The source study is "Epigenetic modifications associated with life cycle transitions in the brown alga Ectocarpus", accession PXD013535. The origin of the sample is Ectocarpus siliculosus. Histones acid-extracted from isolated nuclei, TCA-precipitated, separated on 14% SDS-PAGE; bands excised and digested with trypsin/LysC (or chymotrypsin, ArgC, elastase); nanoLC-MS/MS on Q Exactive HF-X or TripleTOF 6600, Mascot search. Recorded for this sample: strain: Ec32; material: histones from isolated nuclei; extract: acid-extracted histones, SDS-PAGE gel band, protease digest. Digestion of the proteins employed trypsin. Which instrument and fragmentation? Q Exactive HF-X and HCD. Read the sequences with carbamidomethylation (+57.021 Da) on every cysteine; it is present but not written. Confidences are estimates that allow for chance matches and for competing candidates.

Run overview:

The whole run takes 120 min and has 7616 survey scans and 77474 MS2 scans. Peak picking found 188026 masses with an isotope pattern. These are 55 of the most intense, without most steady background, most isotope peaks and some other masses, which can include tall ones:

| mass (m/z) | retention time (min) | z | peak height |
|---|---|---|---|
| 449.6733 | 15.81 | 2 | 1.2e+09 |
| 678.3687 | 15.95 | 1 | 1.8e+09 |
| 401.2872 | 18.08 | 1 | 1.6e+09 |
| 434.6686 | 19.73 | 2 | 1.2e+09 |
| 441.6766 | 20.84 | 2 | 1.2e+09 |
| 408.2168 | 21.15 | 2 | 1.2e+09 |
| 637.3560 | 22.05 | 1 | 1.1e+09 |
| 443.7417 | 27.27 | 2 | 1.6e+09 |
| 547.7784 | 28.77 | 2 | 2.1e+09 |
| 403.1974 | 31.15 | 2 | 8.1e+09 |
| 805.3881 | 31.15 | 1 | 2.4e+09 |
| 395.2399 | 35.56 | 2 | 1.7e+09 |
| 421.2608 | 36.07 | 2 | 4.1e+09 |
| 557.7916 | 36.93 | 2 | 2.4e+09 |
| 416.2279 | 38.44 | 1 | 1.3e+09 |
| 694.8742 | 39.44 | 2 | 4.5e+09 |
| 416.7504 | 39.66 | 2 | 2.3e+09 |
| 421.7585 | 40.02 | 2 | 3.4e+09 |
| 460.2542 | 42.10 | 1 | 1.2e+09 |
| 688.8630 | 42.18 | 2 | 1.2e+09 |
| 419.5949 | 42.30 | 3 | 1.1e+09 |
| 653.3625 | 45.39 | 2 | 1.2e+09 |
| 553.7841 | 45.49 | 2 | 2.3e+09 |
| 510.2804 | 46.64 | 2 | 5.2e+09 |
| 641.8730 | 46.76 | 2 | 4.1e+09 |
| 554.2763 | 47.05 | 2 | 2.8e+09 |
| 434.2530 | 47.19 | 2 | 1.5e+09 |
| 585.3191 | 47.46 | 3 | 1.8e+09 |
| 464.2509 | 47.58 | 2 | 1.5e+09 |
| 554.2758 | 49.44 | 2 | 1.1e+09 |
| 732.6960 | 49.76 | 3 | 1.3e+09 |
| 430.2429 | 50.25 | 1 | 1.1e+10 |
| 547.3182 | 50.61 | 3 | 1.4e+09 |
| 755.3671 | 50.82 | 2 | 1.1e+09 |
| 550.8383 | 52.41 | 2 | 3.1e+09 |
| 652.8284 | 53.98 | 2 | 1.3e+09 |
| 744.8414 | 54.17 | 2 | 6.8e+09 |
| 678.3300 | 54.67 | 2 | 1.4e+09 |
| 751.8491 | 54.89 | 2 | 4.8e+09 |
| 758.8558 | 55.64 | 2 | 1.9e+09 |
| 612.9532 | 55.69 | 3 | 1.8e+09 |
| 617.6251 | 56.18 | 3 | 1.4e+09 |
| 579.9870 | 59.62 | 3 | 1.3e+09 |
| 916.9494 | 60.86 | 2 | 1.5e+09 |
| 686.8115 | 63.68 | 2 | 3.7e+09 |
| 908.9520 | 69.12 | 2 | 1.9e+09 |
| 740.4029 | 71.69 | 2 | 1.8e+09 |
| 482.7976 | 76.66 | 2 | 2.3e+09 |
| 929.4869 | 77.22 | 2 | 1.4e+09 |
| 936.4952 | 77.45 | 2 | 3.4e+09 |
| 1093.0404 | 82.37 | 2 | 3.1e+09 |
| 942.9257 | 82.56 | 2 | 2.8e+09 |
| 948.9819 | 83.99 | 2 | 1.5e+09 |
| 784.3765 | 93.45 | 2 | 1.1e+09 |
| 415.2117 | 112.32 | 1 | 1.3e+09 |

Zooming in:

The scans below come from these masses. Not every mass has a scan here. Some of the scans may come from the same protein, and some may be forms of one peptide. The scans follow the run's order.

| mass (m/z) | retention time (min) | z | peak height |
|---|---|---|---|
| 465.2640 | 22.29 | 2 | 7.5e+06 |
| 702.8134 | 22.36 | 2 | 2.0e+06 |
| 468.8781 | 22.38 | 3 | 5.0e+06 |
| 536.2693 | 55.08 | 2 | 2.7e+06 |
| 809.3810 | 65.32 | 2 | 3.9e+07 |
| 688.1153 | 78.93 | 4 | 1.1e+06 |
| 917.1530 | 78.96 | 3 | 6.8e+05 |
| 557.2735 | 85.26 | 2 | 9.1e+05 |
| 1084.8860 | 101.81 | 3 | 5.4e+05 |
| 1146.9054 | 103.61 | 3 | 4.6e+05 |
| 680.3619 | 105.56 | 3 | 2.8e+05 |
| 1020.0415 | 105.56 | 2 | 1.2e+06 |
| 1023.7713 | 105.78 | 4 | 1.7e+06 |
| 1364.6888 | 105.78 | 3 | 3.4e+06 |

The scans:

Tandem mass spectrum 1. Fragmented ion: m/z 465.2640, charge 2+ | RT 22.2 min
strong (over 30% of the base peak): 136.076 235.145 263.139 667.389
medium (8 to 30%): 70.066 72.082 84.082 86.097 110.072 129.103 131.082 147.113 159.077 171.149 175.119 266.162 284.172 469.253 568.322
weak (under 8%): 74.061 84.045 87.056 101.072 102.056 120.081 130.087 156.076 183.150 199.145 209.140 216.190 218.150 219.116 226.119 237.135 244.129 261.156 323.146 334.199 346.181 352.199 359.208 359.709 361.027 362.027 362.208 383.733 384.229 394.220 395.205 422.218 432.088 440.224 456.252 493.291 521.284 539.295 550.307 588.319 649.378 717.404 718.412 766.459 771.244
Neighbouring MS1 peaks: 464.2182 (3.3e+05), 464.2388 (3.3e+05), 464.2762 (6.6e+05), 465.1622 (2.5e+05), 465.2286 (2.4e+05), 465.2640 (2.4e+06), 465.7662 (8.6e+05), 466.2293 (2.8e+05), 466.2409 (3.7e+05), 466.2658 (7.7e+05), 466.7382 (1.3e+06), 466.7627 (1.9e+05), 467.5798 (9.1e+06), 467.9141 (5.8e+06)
Fragment annotation: 147.11 y(1) | 284.17 y(2) | 469.25 y(4) | 568.32 y(5) | 667.39 y(6) | 334.20 y(6)++ | 766.46 y(7) | 383.73 y(7)++ | 263.14 b(2) | 362.21 b(3) | 129.10 y(1)-H2O | 130.09 y(1)-NH3 | 266.16 y(2)-H2O | 394.22 y(3)-H2O | 395.21 y(3)-NH3 | 235.15 a(2) | 171.15 internal VV-CO | 199.15 internal VV | 323.15 internal GQH | 422.22 internal VGQH | 72.08 imm. V | 84.05 imm. Q-NH3 | 84.08 imm. K-NH3 | 101.07 imm. Q | 110.07 imm. H | 136.08 imm. Y
First choice: YVVVGQHK
Confidence: 0.99

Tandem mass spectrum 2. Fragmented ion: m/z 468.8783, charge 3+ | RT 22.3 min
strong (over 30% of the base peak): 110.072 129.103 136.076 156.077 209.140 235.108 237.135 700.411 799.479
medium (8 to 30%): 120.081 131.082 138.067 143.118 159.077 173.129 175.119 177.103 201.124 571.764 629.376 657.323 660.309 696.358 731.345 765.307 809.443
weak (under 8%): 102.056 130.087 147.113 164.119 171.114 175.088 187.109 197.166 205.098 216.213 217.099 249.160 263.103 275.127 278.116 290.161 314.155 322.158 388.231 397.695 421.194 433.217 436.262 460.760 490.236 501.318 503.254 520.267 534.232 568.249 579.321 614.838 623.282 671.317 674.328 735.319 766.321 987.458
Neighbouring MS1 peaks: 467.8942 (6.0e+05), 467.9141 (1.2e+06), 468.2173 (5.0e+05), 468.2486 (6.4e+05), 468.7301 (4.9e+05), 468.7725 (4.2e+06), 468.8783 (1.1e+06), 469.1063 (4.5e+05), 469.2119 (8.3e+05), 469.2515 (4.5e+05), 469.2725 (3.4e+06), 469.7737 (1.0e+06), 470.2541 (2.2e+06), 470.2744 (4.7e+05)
Fragment annotation: 156.08 y(1) | 421.19 y(4) | 520.27 y(5) | 657.32 y(6) | 397.70 y(7)++ | 433.22 y(8)++ | 490.24 y(9)++ | 571.76 y(10)++ | 263.10 b(2) | 138.07 y(1)-H2O | 275.13 y(2)-H2O | 235.11 a(2) | 110.07 imm. H | 120.08 imm. F | 136.08 imm. Y
First choice: DFYNAHHVGAHH
Confidence: 0.99
Probable second peptide in the scan: HVAQLAAAR [z=2] - 175.12 y(1) | 237.14 b(2) | 388.23 y(4) | 501.32 y(5) | 629.38 y(6) | 700.41 y(7) | 799.48 y(8)

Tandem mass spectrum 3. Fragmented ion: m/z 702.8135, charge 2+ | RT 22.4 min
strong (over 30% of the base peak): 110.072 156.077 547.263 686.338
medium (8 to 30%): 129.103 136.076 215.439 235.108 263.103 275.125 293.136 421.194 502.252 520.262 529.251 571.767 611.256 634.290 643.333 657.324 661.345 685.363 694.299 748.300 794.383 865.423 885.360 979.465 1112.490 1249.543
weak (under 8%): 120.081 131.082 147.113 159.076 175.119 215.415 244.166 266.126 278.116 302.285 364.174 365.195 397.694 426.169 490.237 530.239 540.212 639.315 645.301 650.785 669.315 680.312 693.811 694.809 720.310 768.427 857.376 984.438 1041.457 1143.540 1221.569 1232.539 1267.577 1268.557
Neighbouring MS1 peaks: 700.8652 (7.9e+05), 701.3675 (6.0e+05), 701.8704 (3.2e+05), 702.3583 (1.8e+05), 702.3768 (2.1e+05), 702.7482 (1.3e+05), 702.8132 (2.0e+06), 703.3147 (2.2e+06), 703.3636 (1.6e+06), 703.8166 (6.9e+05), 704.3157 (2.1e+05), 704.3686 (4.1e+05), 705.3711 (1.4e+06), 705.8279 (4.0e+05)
The same neutral mass as scan 2, in a different charge state and at about the same time. The peaks in common include scan 2's b(2), y(1), y(4), y(5), y(6), y(7)++, y(9)++ and y(10)++.
Fragment annotation: 156.08 y(1) | 293.14 y(2) | 364.17 y(3) | 421.19 y(4) | 520.26 y(5) | 657.32 y(6) | 794.38 y(7) | 397.69 y(7)++ | 865.42 y(8) | 979.47 y(9) | 490.24 y(9)++ | 571.77 y(10)++ | 645.30 y(11)++ | 263.10 b(2) | 426.17 b(3) | 540.21 b(4) | 611.26 b(5) | 748.30 b(6) | 885.36 b(7) | 984.44 b(8) | 1041.46 b(9) | 1112.49 b(10) | 1249.54 b(11) | 275.13 y(2)-H2O | 1232.54 b(11)-NH3 | 235.11 a(2) | 720.31 a(6) | 857.38 a(7) | 693.81 prec-H2O++ | 694.30 prec-NH3++ | 266.13 internal GAH | 278.12 internal YN | 365.20 internal HVGA | 110.07 imm. H | 120.08 imm. F | 136.08 imm. Y
First choice: DFYNAHHVGAHH
Confidence: 0.99

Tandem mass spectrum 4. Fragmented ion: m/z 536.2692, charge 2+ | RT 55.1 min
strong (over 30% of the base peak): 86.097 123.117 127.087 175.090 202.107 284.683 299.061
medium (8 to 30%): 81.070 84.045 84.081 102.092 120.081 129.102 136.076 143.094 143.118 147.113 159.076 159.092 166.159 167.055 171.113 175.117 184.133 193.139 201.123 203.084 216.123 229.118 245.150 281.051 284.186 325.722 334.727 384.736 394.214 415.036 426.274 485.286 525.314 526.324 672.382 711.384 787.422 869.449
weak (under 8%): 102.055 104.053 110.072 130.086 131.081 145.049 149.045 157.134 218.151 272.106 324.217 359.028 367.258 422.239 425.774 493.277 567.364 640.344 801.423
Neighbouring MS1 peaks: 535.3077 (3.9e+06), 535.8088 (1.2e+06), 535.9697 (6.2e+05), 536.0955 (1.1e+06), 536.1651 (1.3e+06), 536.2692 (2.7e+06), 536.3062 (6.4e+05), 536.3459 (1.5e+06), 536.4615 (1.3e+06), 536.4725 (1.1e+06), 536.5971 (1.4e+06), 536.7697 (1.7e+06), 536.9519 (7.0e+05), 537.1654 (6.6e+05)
Fragment annotation: 147.11 y(1) | 218.15 y(2) | 422.24 y(4) | 493.28 y(5) | 640.34 y(6) | 711.38 y(7) | 869.45 y(9) | 203.08 b(2) | 129.10 y(1)-H2O | 130.09 y(1)-NH3 | 201.12 y(2)-NH3 | 272.11 b(3)-H2O | 175.09 a(2) | 84.08 imm. K-NH3 | 104.05 imm. M | 120.08 imm. F
First choice: AMSAAFAGFAK
Confidence: 0.99

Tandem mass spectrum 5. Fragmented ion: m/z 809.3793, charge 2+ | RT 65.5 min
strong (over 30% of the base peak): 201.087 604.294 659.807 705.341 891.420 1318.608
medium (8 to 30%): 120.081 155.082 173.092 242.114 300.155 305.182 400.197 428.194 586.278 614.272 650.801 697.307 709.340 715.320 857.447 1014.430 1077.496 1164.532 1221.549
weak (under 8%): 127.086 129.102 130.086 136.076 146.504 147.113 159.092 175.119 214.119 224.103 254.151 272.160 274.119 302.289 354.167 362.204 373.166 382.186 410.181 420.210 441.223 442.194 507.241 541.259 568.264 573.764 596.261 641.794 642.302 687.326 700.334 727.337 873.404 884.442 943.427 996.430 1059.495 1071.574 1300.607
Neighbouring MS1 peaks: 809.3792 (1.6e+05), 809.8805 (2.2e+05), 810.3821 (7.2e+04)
Fragment annotation: 147.11 y(1) | 305.18 y(3) | 420.21 y(4) | 507.24 y(5) | 604.29 y(6) | 705.34 y(7) | 891.42 y(8) | 1077.50 y(9) | 1164.53 y(10) | 1221.55 y(11) | 1318.61 y(12) | 659.81 y(12)++ | 709.34 y(13)++ | 201.09 b(2) | 300.16 b(3) | 541.26 b(6) | 727.34 b(7) | 129.10 y(1)-H2O | 130.09 y(1)-NH3 | 586.28 y(6)-H2O | 687.33 y(7)-H2O | 873.40 y(8)-H2O | 1059.50 y(9)-H2O | 573.76 y(10)-H2O++ | 1300.61 y(12)-H2O | 650.80 y(12)-H2O++ | 700.33 y(13)-H2O++ | 173.09 a(2) | 272.16 a(3) | 127.09 internal PG-CO | 155.08 internal PG | 224.10 internal PGS-H2O | 242.11 internal PGS | 254.15 internal VPG | 274.12 internal SW | 373.17 internal WW | 428.19 internal PGSW | 614.27 internal PGSWW | 715.32 internal PGSWWT | 159.09 imm. W
First choice: AEVPGSWWTPSDGTK
Confidence: 0.99

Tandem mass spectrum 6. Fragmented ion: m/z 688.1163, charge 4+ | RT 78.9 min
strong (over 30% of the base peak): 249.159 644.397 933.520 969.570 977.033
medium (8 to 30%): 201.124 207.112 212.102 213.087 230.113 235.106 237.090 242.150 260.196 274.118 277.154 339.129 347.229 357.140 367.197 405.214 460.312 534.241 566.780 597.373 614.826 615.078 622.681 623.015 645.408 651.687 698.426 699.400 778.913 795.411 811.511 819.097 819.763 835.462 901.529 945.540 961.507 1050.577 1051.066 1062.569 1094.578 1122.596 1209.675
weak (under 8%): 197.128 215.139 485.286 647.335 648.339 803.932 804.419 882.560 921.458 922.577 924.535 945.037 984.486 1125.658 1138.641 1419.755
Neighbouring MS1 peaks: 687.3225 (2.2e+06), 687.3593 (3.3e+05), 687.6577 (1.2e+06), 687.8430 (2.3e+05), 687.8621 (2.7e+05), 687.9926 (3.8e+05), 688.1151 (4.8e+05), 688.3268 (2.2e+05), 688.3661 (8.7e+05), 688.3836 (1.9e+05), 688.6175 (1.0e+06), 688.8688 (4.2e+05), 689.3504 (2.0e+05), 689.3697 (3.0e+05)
Fragment annotation: 260.20 y(2) | 347.23 y(3) | 460.31 y(4) | 597.37 y(5) | 698.43 y(6) | 811.51 y(7) | 969.57 y(9) | 485.29 y(9)++ | 1125.66 y(11) | 1419.76 y(13) | 778.91 y(14)++ | 835.46 y(15)++ | 933.52 y(17)++ | 622.68 y(17)+++ | 977.03 y(18)++ | 651.69 y(18)+++ | 1050.58 y(19)++ | 1122.60 y(21)++ | 277.15 b(2) | 405.21 b(3) | 945.04 y(18)-CH4SO++ | 249.16 a(2) | 197.13 internal PV | 201.12 internal LS | 207.11 internal SF-CO | 212.10 internal QT-H2O | 215.14 internal LT | 230.11 internal QT | 235.11 internal SF | 242.15 internal IQ | 623.02 y(17)+++ isotope | 945.54 y(18)-CH4SO++ isotope
First choice: YIQTGSFSPVLHFM[+15.9949]GVSALTHLSIK
Confidence: 0.99

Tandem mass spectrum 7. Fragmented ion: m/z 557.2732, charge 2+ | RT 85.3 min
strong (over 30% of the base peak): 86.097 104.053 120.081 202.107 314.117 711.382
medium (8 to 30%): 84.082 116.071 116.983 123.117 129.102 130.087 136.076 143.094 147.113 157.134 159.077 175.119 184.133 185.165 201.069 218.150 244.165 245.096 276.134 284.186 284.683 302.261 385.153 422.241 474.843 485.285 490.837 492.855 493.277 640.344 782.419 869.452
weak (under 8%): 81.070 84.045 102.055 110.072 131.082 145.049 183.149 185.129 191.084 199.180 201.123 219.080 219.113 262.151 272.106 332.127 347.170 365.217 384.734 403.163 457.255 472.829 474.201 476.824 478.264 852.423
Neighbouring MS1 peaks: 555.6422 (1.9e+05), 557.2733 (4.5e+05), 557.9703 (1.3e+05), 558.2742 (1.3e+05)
Relative to scan 4, this peptide measures about 42.01 Da heavier. The peaks in common include that scan's y(1), y(2), y(4), y(5), y(6), y(7) and y(9). Shifted by that mass: that scan's b(2) to 245.10.
Fragment annotation: 147.11 y(1) | 218.15 y(2) | 365.22 y(3) | 422.24 y(4) | 493.28 y(5) | 640.34 y(6) | 711.38 y(7) | 782.42 y(8) | 869.45 y(9) | 245.10 b(2) | 332.13 b(3) | 403.16 b(4) | 474.20 b(5) | 129.10 y(1)-H2O | 130.09 y(1)-NH3 | 201.12 y(2)-NH3 | 852.42 y(9)-NH3 | 314.12 b(3)-H2O | 385.15 b(4)-H2O | 131.08 internal SA-CO | 159.08 internal SA | 191.08 internal MS-CO | 201.07 internal MS-H2O | 219.08 internal MS | 219.11 internal AF | 276.13 internal FAG | 347.17 internal AFAG | 84.08 imm. K-NH3 | 104.05 imm. M | 120.08 imm. F
First choice: [+42.0106]-AMSAAFAGFAK
Confidence: 0.99

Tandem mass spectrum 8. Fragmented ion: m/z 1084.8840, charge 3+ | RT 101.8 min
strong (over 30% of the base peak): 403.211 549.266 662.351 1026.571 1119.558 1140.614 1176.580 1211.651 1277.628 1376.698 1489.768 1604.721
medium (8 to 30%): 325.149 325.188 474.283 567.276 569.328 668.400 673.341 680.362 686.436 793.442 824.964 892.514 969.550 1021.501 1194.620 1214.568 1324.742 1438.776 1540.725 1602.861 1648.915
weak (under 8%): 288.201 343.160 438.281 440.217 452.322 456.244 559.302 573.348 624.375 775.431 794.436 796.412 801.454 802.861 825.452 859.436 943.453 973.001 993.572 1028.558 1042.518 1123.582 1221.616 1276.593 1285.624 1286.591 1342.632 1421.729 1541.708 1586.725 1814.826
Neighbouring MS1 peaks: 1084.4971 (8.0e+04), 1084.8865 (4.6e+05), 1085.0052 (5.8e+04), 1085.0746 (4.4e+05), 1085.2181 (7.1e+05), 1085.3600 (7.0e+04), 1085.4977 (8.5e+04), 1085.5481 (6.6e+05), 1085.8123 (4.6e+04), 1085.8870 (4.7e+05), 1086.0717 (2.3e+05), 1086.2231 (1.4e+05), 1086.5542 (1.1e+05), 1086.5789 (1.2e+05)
Fragment annotation: 288.20 y(2) | 474.28 y(3) | 573.35 y(4) | 686.44 y(5) | 801.45 y(6) | 969.55 y(8) | 1026.57 y(9) | 1140.61 y(10) | 1211.65 y(11) | 1324.74 y(12) | 1438.78 y(13) | 1648.92 y(15) | 824.96 y(15)++ | 452.32 b(4) | 624.38 b(6) | 796.41 b(8) | 943.45 b(9) | 1042.52 b(10) | 1214.57 b(12) | 1285.62 b(13) | 1342.63 b(14) | 1604.72 b(16) | 802.86 b(16)++ | 1021.50 b(20)++ | 1123.58 y(10)-NH3 | 1194.62 y(11)-NH3 | 1421.73 y(13)-NH3 | 1277.63 y(24)-H2O++ | 1221.62 b(13)-CH4SO | 1540.73 b(16)-CH4SO | 1586.73 b(16)-H2O | 325.19 internal PLN | 343.16 internal IGDG
First choice: KPLIGDGDM[+15.9949]VGDAGFDPLNLANGPADLVWLR
Confidence: 0.99

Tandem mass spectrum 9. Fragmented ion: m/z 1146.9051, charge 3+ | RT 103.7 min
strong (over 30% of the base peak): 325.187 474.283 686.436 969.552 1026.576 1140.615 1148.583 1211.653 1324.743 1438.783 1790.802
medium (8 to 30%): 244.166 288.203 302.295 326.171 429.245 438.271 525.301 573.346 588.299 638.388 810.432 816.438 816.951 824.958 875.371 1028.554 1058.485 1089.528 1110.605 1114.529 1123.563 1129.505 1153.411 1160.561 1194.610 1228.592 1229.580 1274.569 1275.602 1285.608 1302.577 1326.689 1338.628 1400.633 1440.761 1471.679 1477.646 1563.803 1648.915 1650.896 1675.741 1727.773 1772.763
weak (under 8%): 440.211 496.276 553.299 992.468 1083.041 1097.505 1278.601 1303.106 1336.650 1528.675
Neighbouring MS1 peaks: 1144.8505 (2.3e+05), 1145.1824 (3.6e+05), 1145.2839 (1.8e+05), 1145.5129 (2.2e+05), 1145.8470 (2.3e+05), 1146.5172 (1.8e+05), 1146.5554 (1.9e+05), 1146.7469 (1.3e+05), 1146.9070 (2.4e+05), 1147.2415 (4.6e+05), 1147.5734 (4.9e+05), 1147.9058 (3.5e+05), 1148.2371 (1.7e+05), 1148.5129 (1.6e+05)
Compared with scan 8, the neutral mass is about 186.06 Da heavier. The peaks in common include that scan's y(8), y(9), y(10), y(11), y(12), y(13), y(15) and y(15)++. Shifted by that mass: scan 8's b(4) to 638.39 (b(6) here), b(6) to 810.43 (b(8) here), b(9) to 1129.51 (b(11) here), b(10) to 1228.59 (b(12) here), b(12) to 1400.63 (b(14) here).
Fragment annotation: 288.20 y(2) | 474.28 y(3) | 573.35 y(4) | 686.44 y(5) | 969.55 y(8) | 1026.58 y(9) | 1140.62 y(10) | 1211.65 y(11) | 1324.74 y(12) | 1438.78 y(13) | 1648.92 y(15) | 824.96 y(15)++ | 525.30 b(5) | 638.39 b(6) | 810.43 b(8) | 1129.51 b(11) | 1228.59 b(12) | 1285.61 b(13) | 1400.63 b(14) | 1471.68 b(15) | 1528.68 b(16) | 1675.74 b(17) | 1790.80 b(18) | 1114.53 b(22)++ | 1194.61 y(11)-NH3 | 816.44 y(15)-NH3++ | 1772.76 b(18)-H2O | 992.47 b(20)-NH3++ | 1275.60 b(26)-NH3++ | 325.19 internal PLN | 326.17 internal DPL | 438.27 internal PLNL | 440.21 internal DPLN | 496.28 internal PLIGD | 553.30 internal PLIGDG
First choice: ADKPLIGDGDM[+15.9949]VGDAGFDPLNLANGPADLVWLR
Confidence: 0.99

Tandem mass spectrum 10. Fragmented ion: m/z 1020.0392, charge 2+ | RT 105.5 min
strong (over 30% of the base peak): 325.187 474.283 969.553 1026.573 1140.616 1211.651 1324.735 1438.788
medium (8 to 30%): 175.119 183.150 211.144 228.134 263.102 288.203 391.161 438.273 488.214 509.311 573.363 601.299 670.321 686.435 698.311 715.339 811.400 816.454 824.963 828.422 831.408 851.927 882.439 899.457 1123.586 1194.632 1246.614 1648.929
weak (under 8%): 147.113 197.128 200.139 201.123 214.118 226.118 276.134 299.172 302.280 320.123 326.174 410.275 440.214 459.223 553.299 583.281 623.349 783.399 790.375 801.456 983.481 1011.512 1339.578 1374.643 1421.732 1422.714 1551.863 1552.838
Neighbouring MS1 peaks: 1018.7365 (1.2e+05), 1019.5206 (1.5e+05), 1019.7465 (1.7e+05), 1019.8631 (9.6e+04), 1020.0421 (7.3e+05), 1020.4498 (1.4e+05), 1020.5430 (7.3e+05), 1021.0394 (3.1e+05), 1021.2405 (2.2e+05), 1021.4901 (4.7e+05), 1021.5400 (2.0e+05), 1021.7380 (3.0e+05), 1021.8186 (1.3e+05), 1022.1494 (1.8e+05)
Against scan 8, this peptide measures about 1213.57 Da lighter. Recurring here: scan 8's y(8), y(9), y(10), y(11), y(12), y(13), y(15) and y(15)++. Moved by the same mass: scan 8's b(16) to 391.16 (b(4) here).
Fragment annotation: 175.12 y(1) | 288.20 y(2) | 474.28 y(3) | 686.44 y(5) | 801.46 y(6) | 969.55 y(8) | 1026.57 y(9) | 1140.62 y(10) | 1211.65 y(11) | 1324.74 y(12) | 1438.79 y(13) | 1551.86 y(14) | 1648.93 y(15) | 824.96 y(15)++ | 276.13 b(3) | 391.16 b(4) | 488.21 b(5) | 601.30 b(6) | 715.34 b(7) | 828.42 b(8) | 899.46 b(9) | 1123.59 y(10)-NH3 | 1194.63 y(11)-NH3 | 816.45 y(15)-NH3++ | 698.31 b(7)-NH3 | 811.40 b(8)-NH3 | 882.44 b(9)-NH3 | 183.15 internal PL-CO | 200.14 internal LN-CO | 211.14 internal PL | 226.12 internal GPA | 228.13 internal LN | 263.10 internal FD | 299.17 internal NLA | 320.12 internal GFD | 325.19 internal PLN | 438.27 internal PLNL | 440.21 internal DPLN | 509.31 internal PLNLA | 623.35 internal PLNLAN
First choice: AGFDPLNLANGPADLVWLR
Confidence: 0.99

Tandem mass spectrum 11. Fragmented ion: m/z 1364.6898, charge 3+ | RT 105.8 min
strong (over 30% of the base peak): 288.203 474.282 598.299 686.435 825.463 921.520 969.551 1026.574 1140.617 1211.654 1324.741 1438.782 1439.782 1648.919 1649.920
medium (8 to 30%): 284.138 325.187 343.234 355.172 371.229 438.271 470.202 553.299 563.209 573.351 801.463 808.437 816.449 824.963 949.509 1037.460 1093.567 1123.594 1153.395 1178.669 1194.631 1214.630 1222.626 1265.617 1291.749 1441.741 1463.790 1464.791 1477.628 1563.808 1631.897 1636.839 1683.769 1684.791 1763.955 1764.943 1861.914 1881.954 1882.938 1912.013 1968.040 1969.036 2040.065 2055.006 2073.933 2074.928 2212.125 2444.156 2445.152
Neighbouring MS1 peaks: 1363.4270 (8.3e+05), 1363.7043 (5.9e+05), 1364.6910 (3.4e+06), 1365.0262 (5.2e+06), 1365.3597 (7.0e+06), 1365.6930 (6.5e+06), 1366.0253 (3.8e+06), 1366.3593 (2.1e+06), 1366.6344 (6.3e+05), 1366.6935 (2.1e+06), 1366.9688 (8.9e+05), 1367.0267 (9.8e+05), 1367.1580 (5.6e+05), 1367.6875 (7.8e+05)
Relative to scan 9, this peptide measures about 653.35 Da heavier. Recurring here: scan 9's y(8), y(9), y(10), y(11), y(12), y(13), y(15) and y(15)++. Shifted by that mass: that scan's b(5) to 1178.67 (b(11) here), b(6) to 1291.75 (b(12) here), b(8) to 1463.79 (b(14) here), b(12) to 1881.95 (b(18) here), b(18) to 2444.16 (b(24) here).
Fragment annotation: 288.20 y(2) | 474.28 y(3) | 573.35 y(4) | 686.44 y(5) | 801.46 y(6) | 969.55 y(8) | 1026.57 y(9) | 1140.62 y(10) | 1211.65 y(11) | 1324.74 y(12) | 1438.78 y(13) | 1648.92 y(15) | 824.96 y(15)++ | 1763.96 y(16) | 1968.04 y(18) | 371.23 b(4) | 1178.67 b(11) | 1291.75 b(12) | 1463.79 b(14) | 1881.95 b(18) | 2444.16 b(24) | 1123.59 y(10)-NH3 | 1194.63 y(11)-NH3 | 1631.90 y(15)-NH3 | 816.45 y(15)-NH3++ | 343.23 a(4) | 284.14 internal PW | 325.19 internal PLN | 438.27 internal PLNL | 470.20 internal PWAD | 553.30 internal PLIGDG | 598.30 internal PWADK | 825.46 y(15)++ isotope | 1439.78 y(13) isotope | 1464.79 b(14) isotope | 1649.92 y(15) isotope | 1969.04 y(18) isotope | 2445.15 b(24) isotope
First choice: SVALPWADKPLIGDGDM[+15.9949]VGDAGFDPLNLANGPADLVWLR
Confidence: 0.99

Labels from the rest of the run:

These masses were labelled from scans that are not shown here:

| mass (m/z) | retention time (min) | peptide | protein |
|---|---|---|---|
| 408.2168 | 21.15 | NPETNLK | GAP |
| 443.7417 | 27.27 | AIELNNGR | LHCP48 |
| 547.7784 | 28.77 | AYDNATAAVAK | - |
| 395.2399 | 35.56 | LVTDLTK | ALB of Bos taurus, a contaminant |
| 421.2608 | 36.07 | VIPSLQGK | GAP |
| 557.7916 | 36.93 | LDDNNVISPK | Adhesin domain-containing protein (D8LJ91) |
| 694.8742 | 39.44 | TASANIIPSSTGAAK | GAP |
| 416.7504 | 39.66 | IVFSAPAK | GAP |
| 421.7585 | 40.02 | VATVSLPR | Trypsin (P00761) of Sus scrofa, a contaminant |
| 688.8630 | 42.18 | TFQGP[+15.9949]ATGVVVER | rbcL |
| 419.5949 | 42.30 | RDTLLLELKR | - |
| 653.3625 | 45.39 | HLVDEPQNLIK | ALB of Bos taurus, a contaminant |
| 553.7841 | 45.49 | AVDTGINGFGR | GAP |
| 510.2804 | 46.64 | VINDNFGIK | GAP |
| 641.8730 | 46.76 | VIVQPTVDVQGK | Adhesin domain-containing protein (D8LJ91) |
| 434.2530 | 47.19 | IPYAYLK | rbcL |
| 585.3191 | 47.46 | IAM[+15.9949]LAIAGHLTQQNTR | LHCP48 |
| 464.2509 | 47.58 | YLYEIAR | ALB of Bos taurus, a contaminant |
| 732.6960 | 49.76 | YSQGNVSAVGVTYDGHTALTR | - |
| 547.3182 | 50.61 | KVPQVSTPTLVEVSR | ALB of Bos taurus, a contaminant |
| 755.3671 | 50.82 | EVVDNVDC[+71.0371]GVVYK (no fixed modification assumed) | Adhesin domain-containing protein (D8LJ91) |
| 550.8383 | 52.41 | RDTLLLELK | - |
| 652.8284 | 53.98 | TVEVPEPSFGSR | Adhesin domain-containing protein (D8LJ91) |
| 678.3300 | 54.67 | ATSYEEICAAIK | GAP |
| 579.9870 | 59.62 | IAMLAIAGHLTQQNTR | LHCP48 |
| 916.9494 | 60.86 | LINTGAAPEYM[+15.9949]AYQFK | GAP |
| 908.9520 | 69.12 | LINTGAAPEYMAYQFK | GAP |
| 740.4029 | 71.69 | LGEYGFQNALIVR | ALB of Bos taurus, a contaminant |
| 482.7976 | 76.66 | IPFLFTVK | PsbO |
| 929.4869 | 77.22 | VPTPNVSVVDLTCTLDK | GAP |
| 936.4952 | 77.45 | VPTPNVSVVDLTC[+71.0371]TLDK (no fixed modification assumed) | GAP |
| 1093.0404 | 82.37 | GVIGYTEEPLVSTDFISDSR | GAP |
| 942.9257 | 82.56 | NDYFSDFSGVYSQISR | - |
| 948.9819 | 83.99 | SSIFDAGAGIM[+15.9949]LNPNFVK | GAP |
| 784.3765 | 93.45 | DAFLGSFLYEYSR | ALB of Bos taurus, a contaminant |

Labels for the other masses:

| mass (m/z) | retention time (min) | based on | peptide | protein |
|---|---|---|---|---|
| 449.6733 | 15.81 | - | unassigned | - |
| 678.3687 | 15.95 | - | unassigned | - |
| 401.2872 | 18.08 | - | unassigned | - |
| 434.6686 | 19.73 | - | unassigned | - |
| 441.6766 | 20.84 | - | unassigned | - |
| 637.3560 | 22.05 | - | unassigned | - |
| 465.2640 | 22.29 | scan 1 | YVVVGQHK | Uncharacterized protein (D7FYU4) |
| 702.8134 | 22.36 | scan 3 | DFYNAHHVGAHH | Uncharacterized protein (D7FYU4) |
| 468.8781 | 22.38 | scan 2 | DFYNAHHVGAHH | Uncharacterized protein (D7FYU4) |
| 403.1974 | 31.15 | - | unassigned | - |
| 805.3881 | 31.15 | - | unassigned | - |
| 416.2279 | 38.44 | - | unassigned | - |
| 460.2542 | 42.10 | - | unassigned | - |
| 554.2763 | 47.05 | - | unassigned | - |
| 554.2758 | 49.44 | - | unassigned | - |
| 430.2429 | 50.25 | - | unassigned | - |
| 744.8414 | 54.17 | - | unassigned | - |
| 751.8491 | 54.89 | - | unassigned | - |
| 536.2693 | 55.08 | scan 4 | AMSAAFAGFAK | Uncharacterized protein (D7FYU4) |
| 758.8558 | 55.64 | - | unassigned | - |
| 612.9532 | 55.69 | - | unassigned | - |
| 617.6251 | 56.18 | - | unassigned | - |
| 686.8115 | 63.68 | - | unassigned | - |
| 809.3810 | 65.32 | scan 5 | AEVPGSWWTPSDGTK | LHCP28 |
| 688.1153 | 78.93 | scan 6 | YIQTGSFSPVLHFM[+15.9949]GVSALTHLSIK | Uncharacterized protein (D7FYU4) |
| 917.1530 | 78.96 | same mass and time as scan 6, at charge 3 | YIQTGSFSPVLHFM[+15.9949]GVSALTHLSIK | Uncharacterized protein (D7FYU4) |
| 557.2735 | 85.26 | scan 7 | [+42.0106]-AMSAAFAGFAK | Uncharacterized protein (D7FYU4) |
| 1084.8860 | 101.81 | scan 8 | KPLIGDGDM[+15.9949]VGDAGFDPLNLANGPADLVWLR | LHCP28 |
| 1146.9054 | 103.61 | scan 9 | ADKPLIGDGDM[+15.9949]VGDAGFDPLNLANGPADLVWLR | LHCP28 |
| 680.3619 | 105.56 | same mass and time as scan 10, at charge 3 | AGFDPLNLANGPADLVWLR | LHCP28 |
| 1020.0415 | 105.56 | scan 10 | AGFDPLNLANGPADLVWLR | LHCP28 |
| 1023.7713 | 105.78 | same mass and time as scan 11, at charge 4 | SVALPWADKPLIGDGDM[+15.9949]VGDAGFDPLNLANGPADLVWLR | LHCP28 |
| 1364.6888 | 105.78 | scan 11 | SVALPWADKPLIGDGDM[+15.9949]VGDAGFDPLNLANGPADLVWLR | LHCP28 |
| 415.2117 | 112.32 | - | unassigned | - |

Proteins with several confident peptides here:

- Scans 1, 2, 3, 4, 6 and 7: 4 peptides of Uncharacterized protein (Esi_0035_0076, D7FYU4). These scans cover residues 2-12, 18-50 and 63-74 of its 74 residues.
- Scans 5, 8, 9, 10 and 11: 5 peptides of Light harvesting complex protein (LHCP28, D7FPU7). These scans cover residues 38-91 of its 272 residues.